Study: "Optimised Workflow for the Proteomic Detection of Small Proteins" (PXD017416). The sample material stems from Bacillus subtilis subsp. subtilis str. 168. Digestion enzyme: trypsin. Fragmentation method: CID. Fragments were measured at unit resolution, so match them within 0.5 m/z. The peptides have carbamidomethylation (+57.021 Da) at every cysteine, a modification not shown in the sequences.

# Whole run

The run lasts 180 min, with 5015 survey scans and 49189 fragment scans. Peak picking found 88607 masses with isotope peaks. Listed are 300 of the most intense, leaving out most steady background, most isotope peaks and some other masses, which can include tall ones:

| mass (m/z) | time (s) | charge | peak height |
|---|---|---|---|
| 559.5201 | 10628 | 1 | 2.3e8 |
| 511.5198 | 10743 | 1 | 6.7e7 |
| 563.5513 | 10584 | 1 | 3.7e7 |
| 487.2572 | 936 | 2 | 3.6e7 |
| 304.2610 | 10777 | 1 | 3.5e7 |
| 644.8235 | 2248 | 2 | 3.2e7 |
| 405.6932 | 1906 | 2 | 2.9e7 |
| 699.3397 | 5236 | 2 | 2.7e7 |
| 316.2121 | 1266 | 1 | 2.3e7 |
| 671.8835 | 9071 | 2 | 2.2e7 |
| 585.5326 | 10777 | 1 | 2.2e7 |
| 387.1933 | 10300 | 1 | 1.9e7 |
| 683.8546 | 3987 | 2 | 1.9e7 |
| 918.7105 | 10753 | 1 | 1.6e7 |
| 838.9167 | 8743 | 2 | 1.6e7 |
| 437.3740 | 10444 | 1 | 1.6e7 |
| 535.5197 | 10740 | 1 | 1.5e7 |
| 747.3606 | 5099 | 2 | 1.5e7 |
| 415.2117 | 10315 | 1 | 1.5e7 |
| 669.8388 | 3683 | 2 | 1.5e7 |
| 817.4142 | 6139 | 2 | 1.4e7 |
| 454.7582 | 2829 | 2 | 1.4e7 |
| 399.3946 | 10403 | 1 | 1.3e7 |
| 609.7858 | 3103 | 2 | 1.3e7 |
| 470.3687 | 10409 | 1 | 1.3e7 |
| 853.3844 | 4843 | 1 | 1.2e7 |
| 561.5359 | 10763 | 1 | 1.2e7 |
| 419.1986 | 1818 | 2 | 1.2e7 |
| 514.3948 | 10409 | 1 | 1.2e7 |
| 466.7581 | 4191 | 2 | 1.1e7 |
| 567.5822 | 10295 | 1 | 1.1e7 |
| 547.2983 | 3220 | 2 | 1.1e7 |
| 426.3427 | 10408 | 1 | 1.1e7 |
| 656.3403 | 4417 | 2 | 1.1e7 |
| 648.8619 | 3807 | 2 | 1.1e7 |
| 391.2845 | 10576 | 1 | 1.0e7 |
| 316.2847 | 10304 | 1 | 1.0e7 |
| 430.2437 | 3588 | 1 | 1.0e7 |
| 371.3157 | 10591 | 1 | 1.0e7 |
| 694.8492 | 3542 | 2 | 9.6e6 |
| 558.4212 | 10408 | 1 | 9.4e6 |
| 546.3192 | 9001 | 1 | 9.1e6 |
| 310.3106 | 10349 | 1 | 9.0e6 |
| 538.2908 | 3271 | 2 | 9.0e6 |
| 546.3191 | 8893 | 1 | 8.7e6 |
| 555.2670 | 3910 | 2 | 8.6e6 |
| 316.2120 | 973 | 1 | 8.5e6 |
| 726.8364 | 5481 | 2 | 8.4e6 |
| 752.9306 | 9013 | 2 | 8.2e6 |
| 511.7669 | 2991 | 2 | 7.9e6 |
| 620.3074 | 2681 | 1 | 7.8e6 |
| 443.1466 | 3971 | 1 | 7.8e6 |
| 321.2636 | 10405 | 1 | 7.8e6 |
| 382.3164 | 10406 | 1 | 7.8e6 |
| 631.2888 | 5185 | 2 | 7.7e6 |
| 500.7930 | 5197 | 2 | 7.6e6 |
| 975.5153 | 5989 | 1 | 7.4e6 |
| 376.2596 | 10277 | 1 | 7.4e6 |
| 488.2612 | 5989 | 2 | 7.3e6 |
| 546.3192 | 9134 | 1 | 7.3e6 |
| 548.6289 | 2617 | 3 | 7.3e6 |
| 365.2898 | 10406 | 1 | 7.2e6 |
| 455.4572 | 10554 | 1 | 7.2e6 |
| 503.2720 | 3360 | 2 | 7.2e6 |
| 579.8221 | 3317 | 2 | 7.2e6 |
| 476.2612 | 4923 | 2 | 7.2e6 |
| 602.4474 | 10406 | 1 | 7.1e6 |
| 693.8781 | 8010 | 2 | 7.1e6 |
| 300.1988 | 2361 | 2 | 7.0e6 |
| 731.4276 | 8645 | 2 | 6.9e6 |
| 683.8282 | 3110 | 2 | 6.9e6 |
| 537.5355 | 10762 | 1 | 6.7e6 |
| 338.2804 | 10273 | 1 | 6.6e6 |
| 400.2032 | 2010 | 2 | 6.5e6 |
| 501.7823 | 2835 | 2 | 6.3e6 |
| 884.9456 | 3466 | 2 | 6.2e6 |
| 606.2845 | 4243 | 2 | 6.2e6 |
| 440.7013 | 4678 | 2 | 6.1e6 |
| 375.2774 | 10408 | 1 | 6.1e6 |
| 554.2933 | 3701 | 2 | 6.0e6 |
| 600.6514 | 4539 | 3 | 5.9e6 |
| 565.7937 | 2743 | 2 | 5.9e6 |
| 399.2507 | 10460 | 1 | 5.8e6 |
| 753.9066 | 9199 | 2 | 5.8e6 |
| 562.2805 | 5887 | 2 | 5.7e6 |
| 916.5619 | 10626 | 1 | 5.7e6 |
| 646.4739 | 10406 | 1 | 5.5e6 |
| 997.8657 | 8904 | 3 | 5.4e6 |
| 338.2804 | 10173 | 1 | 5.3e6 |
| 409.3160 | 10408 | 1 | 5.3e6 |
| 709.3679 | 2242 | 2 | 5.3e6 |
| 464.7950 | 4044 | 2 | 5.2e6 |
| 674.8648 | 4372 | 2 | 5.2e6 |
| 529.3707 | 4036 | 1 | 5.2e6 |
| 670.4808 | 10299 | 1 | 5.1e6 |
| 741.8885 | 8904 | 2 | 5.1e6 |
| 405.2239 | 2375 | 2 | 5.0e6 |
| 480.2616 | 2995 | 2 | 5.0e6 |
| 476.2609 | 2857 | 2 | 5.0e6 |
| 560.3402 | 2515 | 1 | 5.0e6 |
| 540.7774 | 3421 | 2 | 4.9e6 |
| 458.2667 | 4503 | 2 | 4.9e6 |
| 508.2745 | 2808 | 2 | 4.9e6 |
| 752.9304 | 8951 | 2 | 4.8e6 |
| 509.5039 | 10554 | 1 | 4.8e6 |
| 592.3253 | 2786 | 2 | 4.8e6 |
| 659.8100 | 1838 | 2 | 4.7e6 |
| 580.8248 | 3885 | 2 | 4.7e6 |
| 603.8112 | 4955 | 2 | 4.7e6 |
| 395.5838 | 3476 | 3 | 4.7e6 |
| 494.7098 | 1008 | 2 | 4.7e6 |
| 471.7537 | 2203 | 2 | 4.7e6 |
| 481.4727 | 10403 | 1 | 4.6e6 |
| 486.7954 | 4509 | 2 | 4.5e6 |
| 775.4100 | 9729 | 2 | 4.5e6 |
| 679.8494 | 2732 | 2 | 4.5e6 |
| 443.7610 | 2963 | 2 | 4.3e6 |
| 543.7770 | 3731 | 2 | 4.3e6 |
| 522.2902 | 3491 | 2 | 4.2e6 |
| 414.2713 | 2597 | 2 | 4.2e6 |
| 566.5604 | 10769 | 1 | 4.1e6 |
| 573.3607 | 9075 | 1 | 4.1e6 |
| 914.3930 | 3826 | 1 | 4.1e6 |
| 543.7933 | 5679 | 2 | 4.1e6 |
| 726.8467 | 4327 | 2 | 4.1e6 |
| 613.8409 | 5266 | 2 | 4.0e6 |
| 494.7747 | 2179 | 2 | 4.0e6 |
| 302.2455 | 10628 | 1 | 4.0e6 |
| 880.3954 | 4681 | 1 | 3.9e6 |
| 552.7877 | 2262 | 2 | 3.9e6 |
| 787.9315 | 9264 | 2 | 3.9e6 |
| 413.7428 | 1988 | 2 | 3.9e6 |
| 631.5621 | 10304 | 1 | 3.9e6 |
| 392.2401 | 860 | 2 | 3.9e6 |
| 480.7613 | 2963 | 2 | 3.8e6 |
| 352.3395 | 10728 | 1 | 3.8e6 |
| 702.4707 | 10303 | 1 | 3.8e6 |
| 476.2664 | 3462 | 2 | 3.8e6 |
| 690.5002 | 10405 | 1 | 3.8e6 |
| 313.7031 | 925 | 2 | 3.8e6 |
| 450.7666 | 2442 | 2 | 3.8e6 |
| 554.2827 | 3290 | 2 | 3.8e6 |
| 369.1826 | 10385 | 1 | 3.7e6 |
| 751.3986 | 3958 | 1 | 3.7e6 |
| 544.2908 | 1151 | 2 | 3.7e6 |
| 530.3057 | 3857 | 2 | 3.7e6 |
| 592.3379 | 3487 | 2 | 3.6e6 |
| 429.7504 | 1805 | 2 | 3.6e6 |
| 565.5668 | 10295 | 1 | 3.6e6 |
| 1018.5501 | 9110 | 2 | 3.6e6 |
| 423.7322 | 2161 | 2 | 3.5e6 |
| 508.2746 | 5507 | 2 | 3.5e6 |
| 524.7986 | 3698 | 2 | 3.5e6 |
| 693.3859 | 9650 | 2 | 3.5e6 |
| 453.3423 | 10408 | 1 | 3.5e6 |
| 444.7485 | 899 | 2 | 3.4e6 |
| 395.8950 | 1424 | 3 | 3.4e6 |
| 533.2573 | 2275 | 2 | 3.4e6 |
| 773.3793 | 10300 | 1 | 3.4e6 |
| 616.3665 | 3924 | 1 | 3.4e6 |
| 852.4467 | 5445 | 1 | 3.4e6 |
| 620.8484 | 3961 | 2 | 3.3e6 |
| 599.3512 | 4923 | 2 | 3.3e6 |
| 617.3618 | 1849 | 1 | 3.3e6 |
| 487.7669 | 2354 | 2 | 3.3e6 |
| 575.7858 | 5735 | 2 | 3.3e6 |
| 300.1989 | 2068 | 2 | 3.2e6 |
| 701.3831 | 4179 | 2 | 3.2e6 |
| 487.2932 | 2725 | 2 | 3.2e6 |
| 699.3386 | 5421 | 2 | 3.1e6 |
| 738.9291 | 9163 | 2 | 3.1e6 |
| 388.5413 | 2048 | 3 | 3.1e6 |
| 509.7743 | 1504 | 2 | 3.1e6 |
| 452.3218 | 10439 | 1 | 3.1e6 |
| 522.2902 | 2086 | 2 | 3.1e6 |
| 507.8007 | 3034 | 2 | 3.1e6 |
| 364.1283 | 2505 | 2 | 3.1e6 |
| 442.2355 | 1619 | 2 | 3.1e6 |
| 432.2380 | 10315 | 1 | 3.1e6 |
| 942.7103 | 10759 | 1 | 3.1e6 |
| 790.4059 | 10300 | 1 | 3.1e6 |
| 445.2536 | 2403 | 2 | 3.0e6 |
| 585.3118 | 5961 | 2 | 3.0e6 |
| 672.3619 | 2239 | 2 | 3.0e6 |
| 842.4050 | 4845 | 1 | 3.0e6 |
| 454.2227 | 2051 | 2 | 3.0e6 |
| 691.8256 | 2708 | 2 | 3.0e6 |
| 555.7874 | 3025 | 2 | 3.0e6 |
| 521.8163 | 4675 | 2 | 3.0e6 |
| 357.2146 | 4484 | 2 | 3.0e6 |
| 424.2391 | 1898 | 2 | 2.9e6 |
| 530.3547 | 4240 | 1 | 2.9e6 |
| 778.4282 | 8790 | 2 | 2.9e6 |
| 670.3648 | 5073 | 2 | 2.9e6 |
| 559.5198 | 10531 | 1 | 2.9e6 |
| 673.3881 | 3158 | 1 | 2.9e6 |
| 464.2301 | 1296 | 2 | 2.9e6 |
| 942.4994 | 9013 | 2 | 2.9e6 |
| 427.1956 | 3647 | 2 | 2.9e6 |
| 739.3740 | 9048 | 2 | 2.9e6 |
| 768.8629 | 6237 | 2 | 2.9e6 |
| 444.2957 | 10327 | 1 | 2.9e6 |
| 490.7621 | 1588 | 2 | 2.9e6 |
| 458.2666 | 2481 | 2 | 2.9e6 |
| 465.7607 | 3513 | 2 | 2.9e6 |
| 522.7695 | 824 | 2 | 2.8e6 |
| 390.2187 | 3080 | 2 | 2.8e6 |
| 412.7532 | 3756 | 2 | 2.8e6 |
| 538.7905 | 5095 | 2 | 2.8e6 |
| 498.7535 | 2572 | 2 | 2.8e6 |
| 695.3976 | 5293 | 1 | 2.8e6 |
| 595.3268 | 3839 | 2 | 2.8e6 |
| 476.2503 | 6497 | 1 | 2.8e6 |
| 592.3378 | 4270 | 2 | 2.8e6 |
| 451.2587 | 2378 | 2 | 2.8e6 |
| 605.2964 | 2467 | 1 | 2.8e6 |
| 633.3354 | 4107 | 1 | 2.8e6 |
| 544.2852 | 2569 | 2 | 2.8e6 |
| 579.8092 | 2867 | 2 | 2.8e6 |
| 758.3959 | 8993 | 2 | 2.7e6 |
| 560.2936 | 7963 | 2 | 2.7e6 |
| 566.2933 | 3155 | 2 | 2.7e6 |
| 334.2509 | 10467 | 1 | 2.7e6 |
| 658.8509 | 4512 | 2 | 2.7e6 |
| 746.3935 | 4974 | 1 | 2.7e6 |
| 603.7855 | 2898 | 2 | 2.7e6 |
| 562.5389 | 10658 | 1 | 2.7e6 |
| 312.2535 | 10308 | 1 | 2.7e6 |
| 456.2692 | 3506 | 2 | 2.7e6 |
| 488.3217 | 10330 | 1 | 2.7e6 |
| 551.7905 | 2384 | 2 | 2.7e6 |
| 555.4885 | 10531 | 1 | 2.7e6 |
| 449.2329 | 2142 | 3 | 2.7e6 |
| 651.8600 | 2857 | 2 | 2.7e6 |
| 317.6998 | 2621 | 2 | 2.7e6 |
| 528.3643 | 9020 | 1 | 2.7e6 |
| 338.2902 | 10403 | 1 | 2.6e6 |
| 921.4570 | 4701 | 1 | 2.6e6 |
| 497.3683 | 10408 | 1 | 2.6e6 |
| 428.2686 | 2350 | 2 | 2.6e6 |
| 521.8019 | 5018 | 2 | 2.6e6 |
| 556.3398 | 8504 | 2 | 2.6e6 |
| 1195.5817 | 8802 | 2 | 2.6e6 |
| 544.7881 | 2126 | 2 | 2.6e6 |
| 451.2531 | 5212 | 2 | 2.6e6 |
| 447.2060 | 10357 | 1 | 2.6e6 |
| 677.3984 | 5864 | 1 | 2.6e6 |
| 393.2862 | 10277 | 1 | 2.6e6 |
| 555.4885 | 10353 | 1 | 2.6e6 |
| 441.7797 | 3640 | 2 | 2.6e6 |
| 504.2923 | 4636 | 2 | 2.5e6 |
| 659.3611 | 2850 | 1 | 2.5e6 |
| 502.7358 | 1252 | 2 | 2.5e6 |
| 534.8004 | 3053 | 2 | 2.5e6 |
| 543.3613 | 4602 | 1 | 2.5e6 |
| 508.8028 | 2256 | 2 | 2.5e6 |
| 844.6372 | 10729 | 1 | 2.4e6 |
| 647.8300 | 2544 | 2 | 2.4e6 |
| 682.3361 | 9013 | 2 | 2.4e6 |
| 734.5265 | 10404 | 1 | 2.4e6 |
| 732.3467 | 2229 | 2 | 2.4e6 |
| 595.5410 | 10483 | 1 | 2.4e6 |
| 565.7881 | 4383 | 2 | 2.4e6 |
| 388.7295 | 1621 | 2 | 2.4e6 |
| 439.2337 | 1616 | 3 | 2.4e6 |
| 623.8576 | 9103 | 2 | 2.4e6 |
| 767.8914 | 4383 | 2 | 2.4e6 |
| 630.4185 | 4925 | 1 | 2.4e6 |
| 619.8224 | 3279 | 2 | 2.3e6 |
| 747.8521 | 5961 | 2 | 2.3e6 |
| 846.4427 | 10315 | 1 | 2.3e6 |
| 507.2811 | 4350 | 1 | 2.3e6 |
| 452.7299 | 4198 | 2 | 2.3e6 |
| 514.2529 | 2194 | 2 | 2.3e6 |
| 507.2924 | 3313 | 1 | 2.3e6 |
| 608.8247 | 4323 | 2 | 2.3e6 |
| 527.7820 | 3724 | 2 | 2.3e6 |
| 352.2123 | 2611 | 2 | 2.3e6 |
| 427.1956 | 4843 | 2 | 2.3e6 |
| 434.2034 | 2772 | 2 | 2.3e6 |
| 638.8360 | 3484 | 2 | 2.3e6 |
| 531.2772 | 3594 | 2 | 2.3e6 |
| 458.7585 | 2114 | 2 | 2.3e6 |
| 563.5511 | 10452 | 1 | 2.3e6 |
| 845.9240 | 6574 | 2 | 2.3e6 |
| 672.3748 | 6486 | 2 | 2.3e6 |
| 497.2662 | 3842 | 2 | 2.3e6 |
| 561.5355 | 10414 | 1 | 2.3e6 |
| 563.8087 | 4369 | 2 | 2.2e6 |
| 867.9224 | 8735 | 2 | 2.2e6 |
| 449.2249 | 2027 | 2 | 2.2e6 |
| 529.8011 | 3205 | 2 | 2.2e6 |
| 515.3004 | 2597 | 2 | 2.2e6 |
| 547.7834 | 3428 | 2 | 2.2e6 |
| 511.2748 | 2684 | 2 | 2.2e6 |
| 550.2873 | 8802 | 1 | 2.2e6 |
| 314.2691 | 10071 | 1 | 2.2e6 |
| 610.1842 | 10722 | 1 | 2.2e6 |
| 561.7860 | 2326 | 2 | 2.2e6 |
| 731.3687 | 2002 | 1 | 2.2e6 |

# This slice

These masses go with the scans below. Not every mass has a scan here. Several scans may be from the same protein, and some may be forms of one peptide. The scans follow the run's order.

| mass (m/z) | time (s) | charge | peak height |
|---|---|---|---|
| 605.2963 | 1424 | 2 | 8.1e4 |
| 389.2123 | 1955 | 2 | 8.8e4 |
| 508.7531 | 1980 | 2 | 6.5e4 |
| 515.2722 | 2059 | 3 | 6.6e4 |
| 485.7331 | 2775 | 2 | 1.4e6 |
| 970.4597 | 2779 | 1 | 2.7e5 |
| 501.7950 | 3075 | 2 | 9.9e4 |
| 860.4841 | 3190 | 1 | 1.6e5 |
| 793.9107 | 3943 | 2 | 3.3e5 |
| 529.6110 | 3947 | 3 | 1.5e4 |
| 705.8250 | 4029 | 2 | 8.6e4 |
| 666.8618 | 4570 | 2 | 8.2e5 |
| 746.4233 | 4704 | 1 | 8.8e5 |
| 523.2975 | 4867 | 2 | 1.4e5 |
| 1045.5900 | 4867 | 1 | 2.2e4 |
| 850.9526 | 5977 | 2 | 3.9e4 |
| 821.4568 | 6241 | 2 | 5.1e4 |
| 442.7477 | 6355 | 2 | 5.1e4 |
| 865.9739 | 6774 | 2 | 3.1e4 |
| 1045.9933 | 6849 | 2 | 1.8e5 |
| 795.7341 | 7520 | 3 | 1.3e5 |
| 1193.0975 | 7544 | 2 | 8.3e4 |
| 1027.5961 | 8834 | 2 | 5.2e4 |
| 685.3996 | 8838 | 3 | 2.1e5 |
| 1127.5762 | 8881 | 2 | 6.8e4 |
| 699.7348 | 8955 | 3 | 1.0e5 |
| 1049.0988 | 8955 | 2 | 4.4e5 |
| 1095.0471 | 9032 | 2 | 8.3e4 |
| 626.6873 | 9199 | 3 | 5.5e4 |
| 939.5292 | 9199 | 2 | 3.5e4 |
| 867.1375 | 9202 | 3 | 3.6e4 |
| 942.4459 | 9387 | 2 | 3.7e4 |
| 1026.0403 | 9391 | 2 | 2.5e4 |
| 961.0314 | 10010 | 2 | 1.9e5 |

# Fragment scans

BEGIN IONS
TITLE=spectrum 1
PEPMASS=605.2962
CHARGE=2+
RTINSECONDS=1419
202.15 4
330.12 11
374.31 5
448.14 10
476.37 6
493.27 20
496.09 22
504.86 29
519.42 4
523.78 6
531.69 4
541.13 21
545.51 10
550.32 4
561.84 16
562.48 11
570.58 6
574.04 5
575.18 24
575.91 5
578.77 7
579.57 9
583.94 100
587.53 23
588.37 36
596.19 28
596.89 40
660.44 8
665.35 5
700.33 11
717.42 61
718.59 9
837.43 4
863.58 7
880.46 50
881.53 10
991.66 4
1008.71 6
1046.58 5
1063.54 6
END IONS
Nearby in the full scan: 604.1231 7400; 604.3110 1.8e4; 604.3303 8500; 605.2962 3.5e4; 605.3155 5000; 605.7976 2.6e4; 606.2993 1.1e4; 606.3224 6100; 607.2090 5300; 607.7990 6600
Annotation: y3 (374.31); y4 (545.51); y5 (660.44); y6 (717.42); y7 (880.46); y8^2 (504.86); y9^2 (561.84); b2 (202.15); b3 (330.12); b4 (493.27); b5 (550.32); b6 (665.35); b9 (1063.54); y6-NH3 (700.33); y7-NH3 (863.58); y8-NH3 (991.66); b9-NH3 (1046.58); prec-H2O^2 (596.19); y6 iso1 (718.59); y7 iso1 (881.53)
Candidates, best first:
- SNQYGDK(carb)NLK - 90%
Protein: Ribose-phosphate pyrophosphokinase (prs, P14193)

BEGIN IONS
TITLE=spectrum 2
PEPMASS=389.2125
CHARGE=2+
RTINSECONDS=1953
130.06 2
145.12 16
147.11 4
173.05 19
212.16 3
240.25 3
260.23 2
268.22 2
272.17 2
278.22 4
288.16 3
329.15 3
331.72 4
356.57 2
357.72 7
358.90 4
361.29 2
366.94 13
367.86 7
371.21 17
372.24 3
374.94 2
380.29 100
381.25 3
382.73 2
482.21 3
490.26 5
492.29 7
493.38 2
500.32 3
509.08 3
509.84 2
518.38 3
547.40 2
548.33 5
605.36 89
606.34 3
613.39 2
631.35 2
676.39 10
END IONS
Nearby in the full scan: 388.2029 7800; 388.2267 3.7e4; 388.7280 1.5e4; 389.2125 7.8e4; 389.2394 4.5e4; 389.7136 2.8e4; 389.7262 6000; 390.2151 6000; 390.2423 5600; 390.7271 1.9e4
Annotation: y1 (147.11); y2 (278.22); y4 (490.26); y5 (605.36); y6 (676.39); b2 (173.05); b3 (288.16); b5 (500.32); b6 (631.35); b5-H2O (482.21); a2 (145.12); prec-H2O^2 (380.29); y5 iso1 (606.34)
Candidates, best first:
- TADVLMK - 98%
Protein: Probable phosphate butyryltransferase (yqiS, P54530)

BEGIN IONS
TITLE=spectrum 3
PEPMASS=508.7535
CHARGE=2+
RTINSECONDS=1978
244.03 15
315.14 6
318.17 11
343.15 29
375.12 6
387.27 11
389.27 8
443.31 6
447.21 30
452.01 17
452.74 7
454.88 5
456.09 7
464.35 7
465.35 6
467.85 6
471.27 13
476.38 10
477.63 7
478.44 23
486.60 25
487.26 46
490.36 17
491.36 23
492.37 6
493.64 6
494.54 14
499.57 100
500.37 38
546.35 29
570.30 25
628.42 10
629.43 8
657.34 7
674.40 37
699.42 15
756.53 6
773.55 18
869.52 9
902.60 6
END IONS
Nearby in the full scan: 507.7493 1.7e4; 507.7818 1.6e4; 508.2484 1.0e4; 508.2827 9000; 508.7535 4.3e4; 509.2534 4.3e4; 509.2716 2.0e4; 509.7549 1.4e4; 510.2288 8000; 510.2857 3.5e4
Annotation: y3 (318.17); y4 (447.21); y5 (546.35); y6 (674.40); y7 (773.55); y7^2 (387.27); y8 (902.60); y8^2 (452.01); b2 (244.03); b3 (343.15); b4 (471.27); b5 (570.30); b6 (699.42); y6-NH3 (657.34); y7-NH3 (756.53); a3 (315.14); prec-H2O^2 (499.57)
Candidates, best first:
- (carb)-AEVQVENGK - 85%
- another sequence or form - 15%
Protein: Diaminopimelate epimerase (dapF, O32114)

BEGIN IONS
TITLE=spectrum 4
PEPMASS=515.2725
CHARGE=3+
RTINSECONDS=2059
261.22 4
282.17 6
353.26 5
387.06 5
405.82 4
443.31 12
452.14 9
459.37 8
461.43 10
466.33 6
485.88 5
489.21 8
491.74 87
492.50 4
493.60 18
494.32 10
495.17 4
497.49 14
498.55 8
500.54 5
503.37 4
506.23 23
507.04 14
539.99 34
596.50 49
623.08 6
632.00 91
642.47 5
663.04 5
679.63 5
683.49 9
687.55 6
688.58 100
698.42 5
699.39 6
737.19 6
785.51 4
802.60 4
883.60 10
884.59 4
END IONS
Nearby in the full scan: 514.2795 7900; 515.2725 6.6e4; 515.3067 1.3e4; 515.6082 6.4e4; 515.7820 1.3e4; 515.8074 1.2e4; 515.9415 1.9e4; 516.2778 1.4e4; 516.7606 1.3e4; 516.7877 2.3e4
Annotation: y2 (261.22); y4 (461.43); y9^2 (489.21); y10^2 (539.99); y11^2 (596.50); y12^2 (632.00); y13^2 (688.58); y14^2 (737.19); y14^3 (491.74); b3 (282.17); b4 (353.26); b5 (466.33); b8^2 (405.82); b13^2 (642.47); b14^2 (699.39); y4-H2O (443.31)
Candidates, best first:
- APIALTSRADSAENK - 99%
Protein: Probable phosphate butyryltransferase (yqiS, P54530)

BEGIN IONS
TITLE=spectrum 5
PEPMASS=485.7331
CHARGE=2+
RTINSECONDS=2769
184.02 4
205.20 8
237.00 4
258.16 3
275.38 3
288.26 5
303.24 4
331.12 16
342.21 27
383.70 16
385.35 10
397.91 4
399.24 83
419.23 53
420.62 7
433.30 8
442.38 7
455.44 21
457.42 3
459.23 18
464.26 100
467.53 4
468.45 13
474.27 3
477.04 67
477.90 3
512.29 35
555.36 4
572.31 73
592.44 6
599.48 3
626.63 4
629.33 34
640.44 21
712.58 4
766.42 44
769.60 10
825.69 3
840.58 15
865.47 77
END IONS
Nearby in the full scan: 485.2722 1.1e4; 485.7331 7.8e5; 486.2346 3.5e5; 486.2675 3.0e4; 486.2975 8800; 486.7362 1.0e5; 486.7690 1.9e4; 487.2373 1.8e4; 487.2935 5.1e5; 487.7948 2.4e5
Annotation: y2 (205.20); y3 (342.21); y4 (399.24); y5 (512.29); y6 (640.44); y7 (769.60); y7^2 (385.35); y8 (840.58); b3 (331.12); b4 (459.23); b5 (572.31); b6 (629.33); b7 (766.42); b7^2 (383.70); b8 (865.47); b8^2 (433.30); b2-H2O (184.02); b5-NH3 (555.36); a3 (303.24); prec-H2O^2 (477.04)
Candidates, best first:
- (carb)-SAEQLGHVS - 90%
Protein: Lichenan-specific phosphotransferase enzyme IIB component (licB, P46318)

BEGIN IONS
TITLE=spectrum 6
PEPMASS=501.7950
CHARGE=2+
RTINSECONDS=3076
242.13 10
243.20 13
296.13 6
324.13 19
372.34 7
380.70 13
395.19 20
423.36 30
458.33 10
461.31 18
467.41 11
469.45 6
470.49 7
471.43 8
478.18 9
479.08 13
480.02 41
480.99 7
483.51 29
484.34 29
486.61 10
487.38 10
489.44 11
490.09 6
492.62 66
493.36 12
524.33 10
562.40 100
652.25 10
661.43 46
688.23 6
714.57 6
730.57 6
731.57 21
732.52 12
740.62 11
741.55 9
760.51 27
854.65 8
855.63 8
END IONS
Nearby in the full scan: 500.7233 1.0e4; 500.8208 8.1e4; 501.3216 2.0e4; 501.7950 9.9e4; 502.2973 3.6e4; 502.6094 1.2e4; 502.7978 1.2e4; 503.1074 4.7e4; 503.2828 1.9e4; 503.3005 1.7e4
Annotation: y4 (461.31); y5 (562.40); y6 (661.43); y7 (760.51); y7^2 (380.70); b2 (243.20); b4-H2O (423.36); b5-H2O (524.33); prec-H2O^2 (492.62)
Candidates, best first:
- ELVVTNSIK - 99%
Protein: Ribose-phosphate pyrophosphokinase (prs, P14193)

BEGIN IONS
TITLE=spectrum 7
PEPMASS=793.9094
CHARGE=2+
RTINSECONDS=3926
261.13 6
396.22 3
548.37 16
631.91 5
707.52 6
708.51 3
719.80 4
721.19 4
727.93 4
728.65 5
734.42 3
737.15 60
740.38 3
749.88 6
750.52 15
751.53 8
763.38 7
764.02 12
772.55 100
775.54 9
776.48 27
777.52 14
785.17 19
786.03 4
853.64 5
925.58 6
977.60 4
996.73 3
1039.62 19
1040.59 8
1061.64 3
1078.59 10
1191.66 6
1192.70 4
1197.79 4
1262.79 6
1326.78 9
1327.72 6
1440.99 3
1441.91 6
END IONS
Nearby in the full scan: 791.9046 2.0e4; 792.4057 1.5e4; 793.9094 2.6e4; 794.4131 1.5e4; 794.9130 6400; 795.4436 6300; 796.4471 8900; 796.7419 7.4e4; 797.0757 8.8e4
Against scan 4, this peptide measures about 43.01 Da heavier. Recurring here: that scan's y2, y12^2 and y14^2. Shifted by that mass: scan 4's b4 to 396.22.
Annotation: y2 (261.13); y5 (548.37); y7 (734.42); y9 (977.60); y10 (1078.59); y11 (1191.66); y12 (1262.79); y12^2 (631.91); y14^2 (737.15); b4 (396.22); b8 (853.64); b10 (1039.62); b12 (1197.79); b13 (1326.78); y10-NH3 (1061.64); y14-H2O^2 (727.93); prec-H2O^2 (785.17); b10 iso1 (1040.59); y11 iso1 (1192.70); b13 iso1 (1327.72)
Candidates, best first:
- (carb)-APIALTSRADSAENK - 85%
- another sequence or form - 15%
Protein: Probable phosphate butyryltransferase (yqiS, P54530)

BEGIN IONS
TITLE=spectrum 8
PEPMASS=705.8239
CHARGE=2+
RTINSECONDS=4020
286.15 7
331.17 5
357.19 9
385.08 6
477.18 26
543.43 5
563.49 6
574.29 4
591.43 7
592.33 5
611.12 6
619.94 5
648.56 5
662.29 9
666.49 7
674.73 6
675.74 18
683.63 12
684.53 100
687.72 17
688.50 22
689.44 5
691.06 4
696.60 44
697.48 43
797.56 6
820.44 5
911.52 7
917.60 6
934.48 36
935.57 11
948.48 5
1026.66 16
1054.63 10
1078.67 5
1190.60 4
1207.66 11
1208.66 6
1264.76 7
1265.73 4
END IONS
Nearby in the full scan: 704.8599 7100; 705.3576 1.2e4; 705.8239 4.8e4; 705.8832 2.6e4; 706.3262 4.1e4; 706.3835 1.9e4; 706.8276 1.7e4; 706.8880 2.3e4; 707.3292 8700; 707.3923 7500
Annotation: y5 (477.18); y8 (820.44); b2 (331.17); b4 (591.43); b7 (934.48); b9 (1078.67); b10 (1207.66); b11 (1264.76); b5-NH3 (688.50); b7-NH3 (917.60); b10-NH3 (1190.60); a4 (563.49); prec-H2O^2 (696.60); b7 iso1 (935.57); b10 iso1 (1208.66); b11 iso1 (1265.73)
Candidates, best first:
- (carb)-MRIFNNDGSEGK - 80%
- another sequence or form - 20%
Protein: Diaminopimelate epimerase (dapF, O32114), if the peptide is right

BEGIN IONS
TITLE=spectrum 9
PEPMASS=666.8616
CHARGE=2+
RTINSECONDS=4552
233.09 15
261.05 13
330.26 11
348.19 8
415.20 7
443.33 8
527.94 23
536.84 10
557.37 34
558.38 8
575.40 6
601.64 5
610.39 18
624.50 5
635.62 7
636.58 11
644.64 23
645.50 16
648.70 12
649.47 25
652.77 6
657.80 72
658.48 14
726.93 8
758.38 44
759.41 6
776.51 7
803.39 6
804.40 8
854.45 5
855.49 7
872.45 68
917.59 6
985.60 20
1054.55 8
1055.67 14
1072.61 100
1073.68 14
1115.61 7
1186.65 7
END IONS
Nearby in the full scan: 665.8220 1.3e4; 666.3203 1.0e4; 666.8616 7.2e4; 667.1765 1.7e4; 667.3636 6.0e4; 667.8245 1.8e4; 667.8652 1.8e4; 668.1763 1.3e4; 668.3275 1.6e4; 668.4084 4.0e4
Annotation: y5 (557.37); y7 (758.38); y8 (872.45); y9 (985.60); y10 (1072.61); y10^2 (536.84); y11^2 (610.39); b2 (261.05); b3 (348.19); b5 (575.40); b7 (776.51); b10 (1115.61); b11 (1186.65); y8-H2O (854.45); y10-H2O (1054.55); y10-H2O^2 (527.94); b3-H2O (330.26); a2 (233.09); prec-H2O^2 (657.80); y10 iso1 (1073.68)
Candidates, best first:
- IFSLNSNPELAK - 99%
Protein: Ribose-phosphate pyrophosphokinase (prs, P14193)

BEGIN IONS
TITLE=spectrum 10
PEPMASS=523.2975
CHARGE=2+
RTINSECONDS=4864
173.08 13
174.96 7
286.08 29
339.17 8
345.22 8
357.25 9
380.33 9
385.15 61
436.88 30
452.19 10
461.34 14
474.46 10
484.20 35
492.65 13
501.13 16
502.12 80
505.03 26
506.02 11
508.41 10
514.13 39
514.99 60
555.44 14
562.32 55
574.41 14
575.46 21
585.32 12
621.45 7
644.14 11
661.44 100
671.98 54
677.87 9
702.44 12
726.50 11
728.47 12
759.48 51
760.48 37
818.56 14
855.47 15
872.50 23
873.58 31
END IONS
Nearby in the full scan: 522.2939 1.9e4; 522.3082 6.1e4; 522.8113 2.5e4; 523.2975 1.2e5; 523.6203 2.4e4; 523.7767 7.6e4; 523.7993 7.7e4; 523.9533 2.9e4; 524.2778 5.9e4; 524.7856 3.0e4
Relative to scan 6, the neutral mass is about 43.00 Da heavier. Shared peaks include that scan's y4, y5, y6 and y7. Moved by the same mass: that scan's b2 to 286.08.
Annotation: y4 (461.34); y5 (562.32); y6 (661.44); y7 (760.48); y8 (873.58); b1 (173.08); b2 (286.08); b3 (385.15); b4 (484.20); b5 (585.32); a3 (357.25); prec-H2O^2 (514.13)
Candidates, best first:
- (carb)-ELVVTNSIK - 90%
Protein: Ribose-phosphate pyrophosphokinase (prs, P14193)

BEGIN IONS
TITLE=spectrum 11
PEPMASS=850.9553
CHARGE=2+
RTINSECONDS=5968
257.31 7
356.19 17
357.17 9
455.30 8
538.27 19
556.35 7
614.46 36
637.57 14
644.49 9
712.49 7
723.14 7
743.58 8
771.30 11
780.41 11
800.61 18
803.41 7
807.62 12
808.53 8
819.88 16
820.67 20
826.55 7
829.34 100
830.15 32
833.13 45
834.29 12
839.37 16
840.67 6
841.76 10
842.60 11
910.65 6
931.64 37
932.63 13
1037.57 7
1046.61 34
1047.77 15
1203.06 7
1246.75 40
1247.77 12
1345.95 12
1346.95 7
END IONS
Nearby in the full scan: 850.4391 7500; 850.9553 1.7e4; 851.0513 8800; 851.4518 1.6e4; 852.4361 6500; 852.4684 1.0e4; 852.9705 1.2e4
Annotation: y5 (614.46); y6 (743.58); y7 (800.61); y8 (931.64); y9 (1046.61); y11 (1246.75); y12 (1345.95); y13^2 (723.14); y14^2 (780.41); b2 (257.31); b3 (356.19); b4 (455.30); b5 (556.35); b5-H2O (538.27); b6-H2O (637.57); y8 iso1 (932.63); y9 iso1 (1047.77); y11 iso1 (1247.77); y12 iso1 (1346.95)
Candidates, best first:
- (carb)-VNVVTVDMGEPRLTK - 85%
- another sequence or form - 15%
Protein: Diaminopimelate epimerase (dapF, O32114)

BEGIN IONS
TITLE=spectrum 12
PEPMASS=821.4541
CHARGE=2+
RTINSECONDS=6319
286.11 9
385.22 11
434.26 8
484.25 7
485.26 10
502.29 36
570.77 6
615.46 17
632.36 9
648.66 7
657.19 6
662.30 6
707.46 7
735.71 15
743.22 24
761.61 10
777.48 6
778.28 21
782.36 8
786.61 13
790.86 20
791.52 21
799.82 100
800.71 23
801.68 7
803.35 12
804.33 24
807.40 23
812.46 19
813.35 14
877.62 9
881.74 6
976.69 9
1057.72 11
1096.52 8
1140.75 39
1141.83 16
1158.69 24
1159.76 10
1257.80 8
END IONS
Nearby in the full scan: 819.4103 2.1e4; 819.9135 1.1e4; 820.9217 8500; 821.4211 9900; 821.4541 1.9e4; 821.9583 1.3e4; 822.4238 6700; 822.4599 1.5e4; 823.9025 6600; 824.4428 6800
Against scan 10, the neutral mass is about 596.31 Da heavier. The peaks in common include scan 10's b2 and b3. Shifted by that mass: scan 10's y4 to 1057.72 (y9 here), y5 to 1158.69 (y10 here), y6 to 1257.80 (y11 here).
Annotation: y4 (502.29); y5 (615.46); y9 (1057.72); y10 (1158.69); y11 (1257.80); y13^2 (735.71); b2 (286.11); b3 (385.22); b7 (786.61); b10 (1140.75); y4-NH3 (485.26); b8-H2O (881.74); prec-H2O^2 (812.46); b10 iso1 (1141.83); y10 iso1 (1159.76)
Candidates, best first:
- (carb)-ELVVTNSIKLPEEK - 90%
Protein: Ribose-phosphate pyrophosphokinase (prs, P14193)

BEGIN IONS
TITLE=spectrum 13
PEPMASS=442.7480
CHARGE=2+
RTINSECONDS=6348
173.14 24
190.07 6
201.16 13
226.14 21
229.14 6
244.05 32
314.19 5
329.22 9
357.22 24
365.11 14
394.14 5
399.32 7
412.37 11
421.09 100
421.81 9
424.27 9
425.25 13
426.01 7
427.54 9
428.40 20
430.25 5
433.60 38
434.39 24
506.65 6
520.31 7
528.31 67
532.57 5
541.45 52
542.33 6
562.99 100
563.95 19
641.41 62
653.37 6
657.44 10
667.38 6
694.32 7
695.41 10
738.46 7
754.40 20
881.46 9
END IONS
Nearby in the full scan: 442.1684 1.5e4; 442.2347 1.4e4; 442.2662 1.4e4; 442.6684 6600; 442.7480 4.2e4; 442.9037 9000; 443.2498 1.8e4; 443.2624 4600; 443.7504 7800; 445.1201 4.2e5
Annotation: y3 (365.11); y4 (528.31); y5 (641.41); y6 (754.40); b2 (244.05); b3 (357.22); b4 (520.31); b5 (667.38); b6 (738.46); y2-NH3 (201.16); b2-H2O (226.14); a3 (329.22); prec-H2O^2 (433.60)
Candidates, best first:
- (carb)-SLIYFAK - 80%
- another sequence or form - 20%
Protein: Probable phosphate butyryltransferase (yqiS, P54530), if the peptide is right

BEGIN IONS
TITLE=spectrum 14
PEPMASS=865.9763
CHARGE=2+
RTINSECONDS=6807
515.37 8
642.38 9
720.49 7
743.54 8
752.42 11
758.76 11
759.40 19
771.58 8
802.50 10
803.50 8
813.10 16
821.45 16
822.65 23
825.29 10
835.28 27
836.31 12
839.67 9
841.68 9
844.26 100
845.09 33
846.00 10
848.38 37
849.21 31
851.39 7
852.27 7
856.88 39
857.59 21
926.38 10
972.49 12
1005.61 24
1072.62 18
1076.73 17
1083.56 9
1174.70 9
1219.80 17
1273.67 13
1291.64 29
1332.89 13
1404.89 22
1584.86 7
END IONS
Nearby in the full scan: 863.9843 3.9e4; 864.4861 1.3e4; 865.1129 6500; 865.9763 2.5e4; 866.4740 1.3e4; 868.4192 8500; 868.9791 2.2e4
Annotation: y7 (758.76); y10 (1072.62); y11 (1219.80); y12 (1332.89); y13^2 (752.42); b10 (1174.70); b14 (1584.86); y13-H2O^2 (743.54); b5-NH3 (642.38); b7-H2O (841.68); prec-H2O^2 (856.88)
Candidates, best first:
- NLK(carb)IFSLNSNPELAK - 20%
- (carb)-NLKIFSLNSNPELAK - 20%
- another sequence or form - 60%
Protein: Ribose-phosphate pyrophosphokinase (prs, P14193), if the peptide is right

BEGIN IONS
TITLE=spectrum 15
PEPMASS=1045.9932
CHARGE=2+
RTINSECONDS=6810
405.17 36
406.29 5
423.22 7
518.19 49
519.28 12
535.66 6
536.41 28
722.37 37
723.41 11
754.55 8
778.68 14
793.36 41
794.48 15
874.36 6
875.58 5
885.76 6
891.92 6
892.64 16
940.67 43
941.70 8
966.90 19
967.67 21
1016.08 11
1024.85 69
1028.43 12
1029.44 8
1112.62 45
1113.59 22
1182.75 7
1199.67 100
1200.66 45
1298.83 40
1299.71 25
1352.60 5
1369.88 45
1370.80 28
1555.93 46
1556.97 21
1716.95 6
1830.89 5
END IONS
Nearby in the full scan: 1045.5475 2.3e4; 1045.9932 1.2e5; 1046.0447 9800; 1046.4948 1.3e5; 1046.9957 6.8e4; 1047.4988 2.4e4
Annotation: y6 (754.55); y8 (940.67); y10 (1112.62); y11 (1199.67); y12 (1298.83); y13 (1369.88); y14 (1555.93); y14^2 (778.68); y16^2 (885.76); y17^2 (966.90); b3 (423.22); b4 (536.41); b5 (722.37); b6 (793.36); b7 (892.64); b15 (1716.95); y11-NH3 (1182.75); b3-H2O (405.17); b4-H2O (518.19); b7-H2O (874.36); b3-H2O iso1 (406.29); b4-H2O iso1 (519.28); b5 iso1 (723.41); b6 iso1 (794.48); y8 iso1 (941.70); y10 iso1 (1113.59); y11 iso1 (1200.66); y12 iso1 (1299.71); y13 iso1 (1370.80); y14 iso1 (1556.97)
Candidates, best first:
- (carb)-DYTIWAVSGDSVQNHIDK - 90%
Protein: Lichenan-specific phosphotransferase enzyme IIB component (licB, P46318)

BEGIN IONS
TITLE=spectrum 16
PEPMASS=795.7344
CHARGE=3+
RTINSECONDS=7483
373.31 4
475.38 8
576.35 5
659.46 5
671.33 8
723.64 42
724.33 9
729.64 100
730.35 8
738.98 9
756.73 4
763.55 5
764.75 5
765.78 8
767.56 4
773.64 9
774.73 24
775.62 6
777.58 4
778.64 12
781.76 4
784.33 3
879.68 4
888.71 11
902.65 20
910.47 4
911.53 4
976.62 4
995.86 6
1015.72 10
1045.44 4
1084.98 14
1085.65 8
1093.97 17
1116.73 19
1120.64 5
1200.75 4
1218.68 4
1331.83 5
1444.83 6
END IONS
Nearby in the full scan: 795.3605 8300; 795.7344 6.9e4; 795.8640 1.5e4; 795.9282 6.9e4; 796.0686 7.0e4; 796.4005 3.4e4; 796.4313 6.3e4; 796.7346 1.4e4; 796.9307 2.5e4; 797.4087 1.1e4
Annotation: y7 (730.35); y13^2 (724.33); y14^2 (774.73); y16^2 (888.71); y18^2 (995.86); y20^2 (1093.97); y20^3 (729.64); a9 (910.47); y20-H2O^2 or y20-NH3^2 (1084.98)
Candidates, best first:
- (carb)-GVPVDVINTVHYGTCNGAEVLK - 40%
- another sequence or form - 60%
Protein: Lichenan-specific phosphotransferase enzyme IIB component (licB, P46318), if the peptide is right

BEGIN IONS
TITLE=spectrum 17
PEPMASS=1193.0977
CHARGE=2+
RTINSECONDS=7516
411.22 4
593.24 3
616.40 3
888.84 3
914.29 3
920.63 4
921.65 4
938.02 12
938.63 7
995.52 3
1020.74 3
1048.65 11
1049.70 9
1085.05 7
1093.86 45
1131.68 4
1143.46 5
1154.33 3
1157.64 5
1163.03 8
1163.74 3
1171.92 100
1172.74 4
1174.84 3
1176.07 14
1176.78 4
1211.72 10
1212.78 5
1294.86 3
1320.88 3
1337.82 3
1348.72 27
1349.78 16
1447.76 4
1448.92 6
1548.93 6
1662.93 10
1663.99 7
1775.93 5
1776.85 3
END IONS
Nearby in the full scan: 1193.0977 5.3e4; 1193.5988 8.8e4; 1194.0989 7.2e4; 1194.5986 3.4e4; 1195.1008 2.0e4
Annotation: y6 (616.40); y10 (1048.65); y11 (1211.72); y12 (1348.72); y13 (1447.76); y14 (1548.93); y15 (1662.93); y16 (1775.93); y16^2 (888.84); y17^2 (938.02); y18^2 (995.52); y20^2 (1093.86); y21^2 (1143.46); b9 (938.63); b11 (1174.84); b12 (1337.82); b9-H2O (920.63); b10-NH3 (1020.74); b11-NH3 (1157.64); b12-NH3 (1320.88); y10 iso1 (1049.70); y11 iso1 (1212.78); y12 iso1 (1349.78); y15 iso1 (1663.99); y16 iso1 (1776.85)
Candidates, best first:
- (carb)-GVPVDVINTVHYGTCNGAEVLK - 75%
- another sequence or form - 25%
Protein: Lichenan-specific phosphotransferase enzyme IIB component (licB, P46318), if the peptide is right

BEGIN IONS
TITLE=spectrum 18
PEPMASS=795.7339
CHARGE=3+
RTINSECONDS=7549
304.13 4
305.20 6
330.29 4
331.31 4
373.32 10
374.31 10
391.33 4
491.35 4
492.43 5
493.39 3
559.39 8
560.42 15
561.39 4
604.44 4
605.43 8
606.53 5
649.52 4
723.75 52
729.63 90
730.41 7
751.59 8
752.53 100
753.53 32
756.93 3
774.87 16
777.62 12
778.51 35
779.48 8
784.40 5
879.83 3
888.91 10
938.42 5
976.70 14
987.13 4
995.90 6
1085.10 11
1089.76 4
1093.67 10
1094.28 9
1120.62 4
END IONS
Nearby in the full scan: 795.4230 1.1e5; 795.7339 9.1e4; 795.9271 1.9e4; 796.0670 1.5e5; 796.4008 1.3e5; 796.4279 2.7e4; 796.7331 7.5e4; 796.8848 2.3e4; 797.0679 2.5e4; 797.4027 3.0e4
Annotation: y5 (559.39); y14^2 (774.87); y16^2 (888.91); y20^2 (1093.67); y20^3 (729.63); b9 (938.42)
Candidates, best first:
- (carb)-GVPVDVINTVHYGTCNGAEVLK - 40%
- another sequence or form - 60%
Protein: Lichenan-specific phosphotransferase enzyme IIB component (licB, P46318), if the peptide is right

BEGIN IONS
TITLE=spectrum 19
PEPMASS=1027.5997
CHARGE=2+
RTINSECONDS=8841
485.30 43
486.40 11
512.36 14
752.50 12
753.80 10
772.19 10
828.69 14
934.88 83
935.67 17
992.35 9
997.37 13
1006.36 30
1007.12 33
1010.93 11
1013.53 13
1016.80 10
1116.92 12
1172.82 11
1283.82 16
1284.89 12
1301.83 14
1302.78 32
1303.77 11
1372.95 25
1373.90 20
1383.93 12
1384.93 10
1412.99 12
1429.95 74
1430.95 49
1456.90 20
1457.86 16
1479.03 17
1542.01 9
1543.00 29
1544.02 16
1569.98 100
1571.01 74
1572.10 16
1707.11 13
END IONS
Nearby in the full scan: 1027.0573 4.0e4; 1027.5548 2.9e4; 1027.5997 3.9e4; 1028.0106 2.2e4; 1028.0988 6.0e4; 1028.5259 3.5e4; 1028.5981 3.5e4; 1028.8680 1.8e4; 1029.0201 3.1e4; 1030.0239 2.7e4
Annotation: y4 (485.30); y11 (1372.95); y12 (1429.95); y13 (1543.00); y13^2 (772.19); y14^2 (828.69); y16^2 (934.88); y17^2 (992.35); b5 (512.36); b13 (1456.90); b14 (1569.98); a14 (1542.01); y4 iso1 (486.40); y11 iso1 (1373.90); y12 iso1 (1430.95); b13 iso1 (1457.86); y13 iso1 (1544.02); b14 iso1 (1571.01)
Candidates, best first:
- ADVLLLGPQVRYMLPQLK - 99%
Protein: Lichenan-specific phosphotransferase enzyme IIB component (licB, P46318)

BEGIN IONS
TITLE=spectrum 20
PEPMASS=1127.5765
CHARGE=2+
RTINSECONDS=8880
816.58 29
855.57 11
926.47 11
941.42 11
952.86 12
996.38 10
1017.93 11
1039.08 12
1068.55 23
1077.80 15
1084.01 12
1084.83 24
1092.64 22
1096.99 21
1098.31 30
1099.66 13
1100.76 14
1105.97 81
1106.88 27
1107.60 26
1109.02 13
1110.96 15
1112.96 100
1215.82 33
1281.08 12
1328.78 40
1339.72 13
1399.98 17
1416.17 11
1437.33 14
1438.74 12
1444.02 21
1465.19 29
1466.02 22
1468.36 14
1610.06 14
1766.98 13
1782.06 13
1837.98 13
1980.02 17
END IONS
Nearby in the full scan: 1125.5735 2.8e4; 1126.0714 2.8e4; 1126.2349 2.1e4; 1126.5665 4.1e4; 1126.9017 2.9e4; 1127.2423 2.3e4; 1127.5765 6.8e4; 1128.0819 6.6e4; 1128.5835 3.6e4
Annotation: y8 (816.58); y11 (1100.76); y12 (1215.82); y13 (1328.78); y14 (1399.98); y16 (1610.06); y18 (1782.06); y19^2 (941.42); y21^2 (1077.80); b8 (855.57); b9 (926.47); b13 (1339.72); b14 (1438.74); b17 (1766.98); b18 (1837.98); b20 (1980.02)
Candidates, best first:
- (carb)-GCIVDGPLALDNAVSQIAAAQK - 85%
- another sequence or form - 15%
Protein: Probable phosphate butyryltransferase (yqiS, P54530)

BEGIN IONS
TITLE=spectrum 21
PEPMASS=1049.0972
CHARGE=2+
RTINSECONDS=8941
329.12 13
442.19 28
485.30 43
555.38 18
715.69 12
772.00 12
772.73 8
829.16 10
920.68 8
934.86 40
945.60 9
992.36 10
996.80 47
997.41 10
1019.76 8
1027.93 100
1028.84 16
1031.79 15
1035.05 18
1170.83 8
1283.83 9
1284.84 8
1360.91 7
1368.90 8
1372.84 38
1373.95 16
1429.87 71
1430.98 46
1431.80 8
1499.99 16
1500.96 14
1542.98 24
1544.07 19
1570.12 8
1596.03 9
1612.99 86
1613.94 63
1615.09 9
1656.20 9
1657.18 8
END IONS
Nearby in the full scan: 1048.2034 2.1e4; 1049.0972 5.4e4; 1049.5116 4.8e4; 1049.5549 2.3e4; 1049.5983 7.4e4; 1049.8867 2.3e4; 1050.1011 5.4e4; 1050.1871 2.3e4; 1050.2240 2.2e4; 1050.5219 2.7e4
Against scan 19, this peptide measures about 42.99 Da heavier. Recurring here: scan 19's y4, y11, y12, y13, y13^2, y16^2 and y17^2. Moved by the same mass: scan 19's b5 to 555.38, b13 to 1499.99, b14 to 1612.99.
Annotation: y4 (485.30); y11 (1372.84); y12 (1429.87); y12^2 (715.69); y13 (1542.98); y13^2 (772.00); y14 (1656.20); y16^2 (934.86); y17^2 (992.36); b3 (329.12); b4 (442.19); b5 (555.38); b12 (1368.90); b13 (1499.99); b14 (1612.99); b14-NH3 (1596.03); y11 iso1 (1373.95); y12 iso1 (1430.98); b13 iso1 (1500.96); y13 iso1 (1544.07); b14 iso1 (1613.94); y14 iso1 (1657.18)
Candidates, best first:
- (carb)-ADVLLLGPQVRYMLPQLK - 85%
- another sequence or form - 15%
Protein: Lichenan-specific phosphotransferase enzyme IIB component (licB, P46318)

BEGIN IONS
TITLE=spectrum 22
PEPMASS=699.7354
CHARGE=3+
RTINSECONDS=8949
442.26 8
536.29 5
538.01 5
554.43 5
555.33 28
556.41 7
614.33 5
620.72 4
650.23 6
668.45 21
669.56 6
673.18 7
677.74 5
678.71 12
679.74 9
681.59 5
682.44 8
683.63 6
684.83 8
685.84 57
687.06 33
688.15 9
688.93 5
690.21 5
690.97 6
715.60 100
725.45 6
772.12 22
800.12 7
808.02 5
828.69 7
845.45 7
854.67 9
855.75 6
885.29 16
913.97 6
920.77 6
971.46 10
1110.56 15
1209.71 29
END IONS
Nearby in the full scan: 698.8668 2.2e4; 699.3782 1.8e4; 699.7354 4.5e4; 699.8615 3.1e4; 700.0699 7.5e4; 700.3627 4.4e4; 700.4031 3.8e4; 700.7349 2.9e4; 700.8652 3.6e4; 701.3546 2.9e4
Annotation: y12^2 (715.60); y13^2 (772.12); y14^2 (828.69); y15^2 (885.29); b4 (442.26); b5 (555.33); b6 (668.45); b7 (725.45); b12^2 (684.83); b5 iso1 (556.41); b6 iso1 (669.56)
Candidates, best first:
- (carb)-ADVLLLGPQVRYMLPQLK - 35%
- another sequence or form - 65%
Protein: Lichenan-specific phosphotransferase enzyme IIB component (licB, P46318), if the peptide is right

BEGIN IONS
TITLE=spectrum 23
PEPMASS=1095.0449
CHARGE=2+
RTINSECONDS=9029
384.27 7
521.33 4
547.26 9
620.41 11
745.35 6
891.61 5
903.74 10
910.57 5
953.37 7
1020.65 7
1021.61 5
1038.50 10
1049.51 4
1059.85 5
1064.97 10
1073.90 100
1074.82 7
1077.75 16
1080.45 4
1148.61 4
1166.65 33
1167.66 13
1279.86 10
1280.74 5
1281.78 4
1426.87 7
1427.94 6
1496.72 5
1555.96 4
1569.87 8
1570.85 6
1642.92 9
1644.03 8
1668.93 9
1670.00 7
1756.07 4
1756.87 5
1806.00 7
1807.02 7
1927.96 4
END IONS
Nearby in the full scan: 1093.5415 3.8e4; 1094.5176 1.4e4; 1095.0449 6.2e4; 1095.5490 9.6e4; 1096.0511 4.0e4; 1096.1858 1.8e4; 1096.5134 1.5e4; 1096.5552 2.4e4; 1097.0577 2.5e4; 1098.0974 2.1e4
Annotation: y5 (521.33); y6 (620.41); y8 (891.61); y9 (1038.50); y11 (1166.65); y12 (1279.86); y14 (1555.96); y15 (1642.92); y16 (1806.00); y16^2 (903.74); b4 (384.27); b5 (547.26); b8 (910.57); b14 (1569.87); b15 (1668.93); b16 (1756.07); b18 (1927.96); y9-H2O (1020.65); y11-H2O (1148.61); b7-H2O (745.35); y11 iso1 (1167.66); b14 iso1 (1570.85); y15 iso1 (1644.03); b15 iso1 (1670.00); y16 iso1 (1807.02)
Candidates, best first:
- (carb)-GAIVYSEFIGAFRDVSTADK - 85%
- another sequence or form - 15%
Protein: Uncharacterized acyl--CoA ligase YtcI (ytcI, C0SPB0)

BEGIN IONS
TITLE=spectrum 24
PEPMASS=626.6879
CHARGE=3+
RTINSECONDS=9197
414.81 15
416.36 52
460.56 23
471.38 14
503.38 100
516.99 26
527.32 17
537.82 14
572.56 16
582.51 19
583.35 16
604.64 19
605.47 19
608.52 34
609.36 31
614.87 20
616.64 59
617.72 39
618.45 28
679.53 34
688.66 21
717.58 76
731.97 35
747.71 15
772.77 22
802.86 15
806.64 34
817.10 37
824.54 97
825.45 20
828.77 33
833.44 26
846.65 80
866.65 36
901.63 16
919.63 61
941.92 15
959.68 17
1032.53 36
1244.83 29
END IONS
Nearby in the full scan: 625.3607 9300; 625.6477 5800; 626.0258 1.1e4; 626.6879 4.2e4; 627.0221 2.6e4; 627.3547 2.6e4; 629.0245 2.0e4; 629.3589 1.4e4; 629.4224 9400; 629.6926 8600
Annotation: y4 (416.36); y5 (503.38); y6 (616.64); y7 (717.58); y8 (846.65); y9 (959.68); y15^2 (833.44); b4 (471.38); b7 (806.64); b8 (919.63); b8^2 (460.56); b9 (1032.53); b9^2 (516.99); b12^2 (688.66); b13^2 (731.97); b15^2 (817.10); b16^2 (866.65); b8-H2O (901.63); b11-H2O (1244.83); b12-H2O^2 (679.53); b5 or b10-H2O^2 (572.56)
Candidates, best first:
- LVEETSFLIETLSGLVK - 99%
Protein: Diaminopimelate epimerase (dapF, O32114)

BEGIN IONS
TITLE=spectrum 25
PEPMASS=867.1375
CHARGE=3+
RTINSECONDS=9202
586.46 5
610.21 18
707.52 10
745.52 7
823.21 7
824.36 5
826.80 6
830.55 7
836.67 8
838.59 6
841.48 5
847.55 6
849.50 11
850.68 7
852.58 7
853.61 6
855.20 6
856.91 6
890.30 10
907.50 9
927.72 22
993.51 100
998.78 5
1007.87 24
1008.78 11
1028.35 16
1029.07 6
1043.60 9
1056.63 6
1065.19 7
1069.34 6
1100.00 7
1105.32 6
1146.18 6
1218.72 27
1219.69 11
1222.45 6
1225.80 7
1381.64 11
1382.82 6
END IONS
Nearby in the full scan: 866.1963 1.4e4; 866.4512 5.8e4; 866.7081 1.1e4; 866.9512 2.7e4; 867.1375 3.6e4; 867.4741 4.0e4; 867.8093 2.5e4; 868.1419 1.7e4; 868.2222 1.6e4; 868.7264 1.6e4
Annotation: y6 (707.52); y8 (907.50); y11 (1218.72); y11^2 (610.21); y19^2 (1007.87); y24^2 (1222.45); b6 (586.46); b11 (1056.63); b14 (1381.64); y11 iso1 (1219.69); b14 iso1 (1382.82)
Candidates, best first:
- (carb)-ISGDVAGNADILLVPTIEAGNILYK - 35%
- another sequence or form - 65%
Protein: Probable phosphate butyryltransferase (yqiS, P54530), if the peptide is right

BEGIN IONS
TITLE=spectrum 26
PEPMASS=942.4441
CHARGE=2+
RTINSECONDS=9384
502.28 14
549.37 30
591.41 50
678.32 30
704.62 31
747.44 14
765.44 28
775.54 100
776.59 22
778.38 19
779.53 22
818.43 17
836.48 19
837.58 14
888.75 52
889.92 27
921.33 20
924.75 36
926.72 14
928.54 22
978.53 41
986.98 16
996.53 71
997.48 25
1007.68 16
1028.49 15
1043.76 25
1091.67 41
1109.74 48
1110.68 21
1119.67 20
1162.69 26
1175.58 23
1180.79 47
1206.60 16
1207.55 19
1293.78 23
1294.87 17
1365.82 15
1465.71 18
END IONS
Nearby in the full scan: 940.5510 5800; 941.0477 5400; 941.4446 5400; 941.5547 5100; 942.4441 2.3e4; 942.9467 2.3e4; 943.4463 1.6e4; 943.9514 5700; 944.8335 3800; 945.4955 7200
Annotation: y4 (549.37); y5 (678.32); y6 (765.44); y7 (836.48); y8 (996.53); y9 (1109.74); y10 (1180.79); y11 (1293.78); b5 (591.41); b6 (704.62); b7 (775.54); b8 (888.75); b10 (1119.67); b11 (1206.60); y7-H2O (818.43); y10-H2O (1162.69); b4-H2O (502.28); y6-H2O or a7 (747.44); b7 iso1 (776.59); b8 iso1 (889.92); y8 iso1 (997.48); y9 iso1 (1110.68); y11 iso1 (1294.87)
Candidates, best first:
- (carb)-LYSIALAICASEEYTH - 90%
Protein: Probable phosphate butyryltransferase (yqiS, P54530)

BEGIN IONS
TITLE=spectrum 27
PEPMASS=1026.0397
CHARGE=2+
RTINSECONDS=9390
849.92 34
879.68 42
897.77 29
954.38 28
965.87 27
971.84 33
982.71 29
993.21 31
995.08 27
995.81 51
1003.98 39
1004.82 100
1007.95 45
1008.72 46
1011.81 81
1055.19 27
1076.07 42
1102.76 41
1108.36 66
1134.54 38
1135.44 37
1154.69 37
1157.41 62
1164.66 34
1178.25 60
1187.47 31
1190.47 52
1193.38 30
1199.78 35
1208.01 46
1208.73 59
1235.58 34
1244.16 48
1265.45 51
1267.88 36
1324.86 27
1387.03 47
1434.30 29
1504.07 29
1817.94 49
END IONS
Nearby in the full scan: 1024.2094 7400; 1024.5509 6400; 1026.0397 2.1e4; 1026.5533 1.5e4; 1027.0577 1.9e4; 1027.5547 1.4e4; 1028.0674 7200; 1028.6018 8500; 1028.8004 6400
Annotation: y9 (965.87); y12 (1164.66); y13 (1324.86); b17 (1817.94)
Candidates, best first:
- (carb)-MNILLVCAAGMSTSLLVSK - 40%
- another sequence or form - 60%
Protein: Lichenan-specific phosphotransferase enzyme IIB component (licB, P46318), if the peptide is right

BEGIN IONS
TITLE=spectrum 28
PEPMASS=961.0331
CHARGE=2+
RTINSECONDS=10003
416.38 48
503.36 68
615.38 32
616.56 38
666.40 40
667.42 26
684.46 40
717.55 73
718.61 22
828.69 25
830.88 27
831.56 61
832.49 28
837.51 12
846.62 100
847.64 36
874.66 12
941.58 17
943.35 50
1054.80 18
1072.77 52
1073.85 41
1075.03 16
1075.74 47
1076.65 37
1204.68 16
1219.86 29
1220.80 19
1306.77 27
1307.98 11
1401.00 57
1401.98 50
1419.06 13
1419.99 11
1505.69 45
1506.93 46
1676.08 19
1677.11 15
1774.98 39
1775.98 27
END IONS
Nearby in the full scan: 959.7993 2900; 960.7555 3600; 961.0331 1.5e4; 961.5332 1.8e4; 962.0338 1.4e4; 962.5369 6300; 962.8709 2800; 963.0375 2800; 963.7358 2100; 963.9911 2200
Relative to scan 24, the neutral mass is about 43.01 Da heavier. Shared peaks include scan 24's y4, y5, y6, y7 and y8. Moved by the same mass: scan 24's b9 to 1075.74.
Annotation: y4 (416.38); y5 (503.36); y6 (616.56); y7 (717.55); y8 (846.62); y10 (1072.77); y11 (1219.86); y12 (1306.77); b5 (615.38); b9 (1075.74); b10 (1204.68); b15 (1676.08); b16 (1774.98); y9-H2O (941.58); y10-H2O (1054.80); b6-H2O (684.46); b7-H2O (831.56); y7 iso1 (718.61); b7-H2O iso1 (832.49); y8 iso1 (847.64); y10 iso1 (1073.85); b9 iso1 (1076.65); y11 iso1 (1220.80); b15 iso1 (1677.11); b16 iso1 (1775.98)
Candidates, best first:
- (carb)-LVEETSFLIETLSGLVK - 90%
Protein: Diaminopimelate epimerase (dapF, O32114)

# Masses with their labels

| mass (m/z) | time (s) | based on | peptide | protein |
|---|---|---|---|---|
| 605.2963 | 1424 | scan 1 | SNQYGDK(carb)NLK | prs |
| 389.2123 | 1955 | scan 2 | TADVLMK | yqiS |
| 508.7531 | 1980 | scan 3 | (carb)-AEVQVENGK | dapF |
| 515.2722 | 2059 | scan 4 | APIALTSRADSAENK | yqiS |
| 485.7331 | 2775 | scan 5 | (carb)-SAEQLGHVS | licB |
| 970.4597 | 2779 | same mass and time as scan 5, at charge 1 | (carb)-SAEQLGHVS | licB |
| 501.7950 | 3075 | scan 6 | ELVVTNSIK | prs |
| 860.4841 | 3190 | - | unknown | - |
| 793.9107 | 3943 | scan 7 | (carb)-APIALTSRADSAENK | yqiS |
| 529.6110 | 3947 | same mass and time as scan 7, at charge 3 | (carb)-APIALTSRADSAENK | yqiS |
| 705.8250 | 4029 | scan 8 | (carb)-MRIFNNDGSEGK (uncertain) | dapF, if the peptide is right |
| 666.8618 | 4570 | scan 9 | IFSLNSNPELAK | prs |
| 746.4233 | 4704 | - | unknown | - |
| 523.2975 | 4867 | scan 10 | (carb)-ELVVTNSIK | prs |
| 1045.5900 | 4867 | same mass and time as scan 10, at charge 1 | (carb)-ELVVTNSIK | prs |
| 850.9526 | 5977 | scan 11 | (carb)-VNVVTVDMGEPRLTK | dapF |
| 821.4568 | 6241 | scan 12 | (carb)-ELVVTNSIKLPEEK | prs |
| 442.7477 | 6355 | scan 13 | (carb)-SLIYFAK (uncertain) | yqiS, if the peptide is right |
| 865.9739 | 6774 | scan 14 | NLK(carb)IFSLNSNPELAK (only a guess) | prs, if the peptide is right |
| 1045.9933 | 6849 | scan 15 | (carb)-DYTIWAVSGDSVQNHIDK | licB |
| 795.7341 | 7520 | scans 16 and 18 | (carb)-GVPVDVINTVHYGTCNGAEVLK (only a guess) | licB, if the peptide is right |
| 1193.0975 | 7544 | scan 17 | (carb)-GVPVDVINTVHYGTCNGAEVLK (uncertain) | licB, if the peptide is right |
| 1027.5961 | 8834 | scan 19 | ADVLLLGPQVRYMLPQLK | licB |
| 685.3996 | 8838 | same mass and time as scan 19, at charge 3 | ADVLLLGPQVRYMLPQLK | licB |
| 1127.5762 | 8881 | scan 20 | (carb)-GCIVDGPLALDNAVSQIAAAQK | yqiS |
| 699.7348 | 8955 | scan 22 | (carb)-ADVLLLGPQVRYMLPQLK (only a guess) | licB, if the peptide is right |
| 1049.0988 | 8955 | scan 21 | (carb)-ADVLLLGPQVRYMLPQLK | licB |
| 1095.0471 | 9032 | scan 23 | (carb)-GAIVYSEFIGAFRDVSTADK | ytcI |
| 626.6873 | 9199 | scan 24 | LVEETSFLIETLSGLVK | dapF |
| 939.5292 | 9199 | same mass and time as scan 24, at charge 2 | LVEETSFLIETLSGLVK | dapF |
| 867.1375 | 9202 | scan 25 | (carb)-ISGDVAGNADILLVPTIEAGNILYK (only a guess) | yqiS, if the peptide is right |
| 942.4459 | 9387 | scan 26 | (carb)-LYSIALAICASEEYTH | yqiS |
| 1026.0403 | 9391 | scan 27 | (carb)-MNILLVCAAGMSTSLLVSK (only a guess) | licB, if the peptide is right |
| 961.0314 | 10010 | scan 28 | (carb)-LVEETSFLIETLSGLVK | dapF |

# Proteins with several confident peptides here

- Scans 1, 6, 9, 10 and 12: 4 peptides of Ribose-phosphate pyrophosphokinase (prs, P14193). These scans cover residues 2-23 and 272-285 of its 317 residues. Scan 14 may belong here too.
- Scans 2, 4, 7, 20 and 26: 4 peptides of Probable phosphate butyryltransferase (yqiS, P54530). These scans cover residues 87-93, 203-224 and 269-299 of its 299 residues. Scans 13 and 25 may belong here too.
- Scans 3, 11, 24 and 28: 3 peptides of Diaminopimelate epimerase (dapF, O32114). These scans cover residues 92-132 of its 284 residues. Scan 8 may belong here too.
- Scans 5, 15, 19 and 21: 3 peptides of Lichenan-specific phosphotransferase enzyme IIB component (licB, P46318). These scans cover residues 30-65 and 94-102 of its 102 residues. Scans 16, 17, 18, 22 and 27 may belong here too.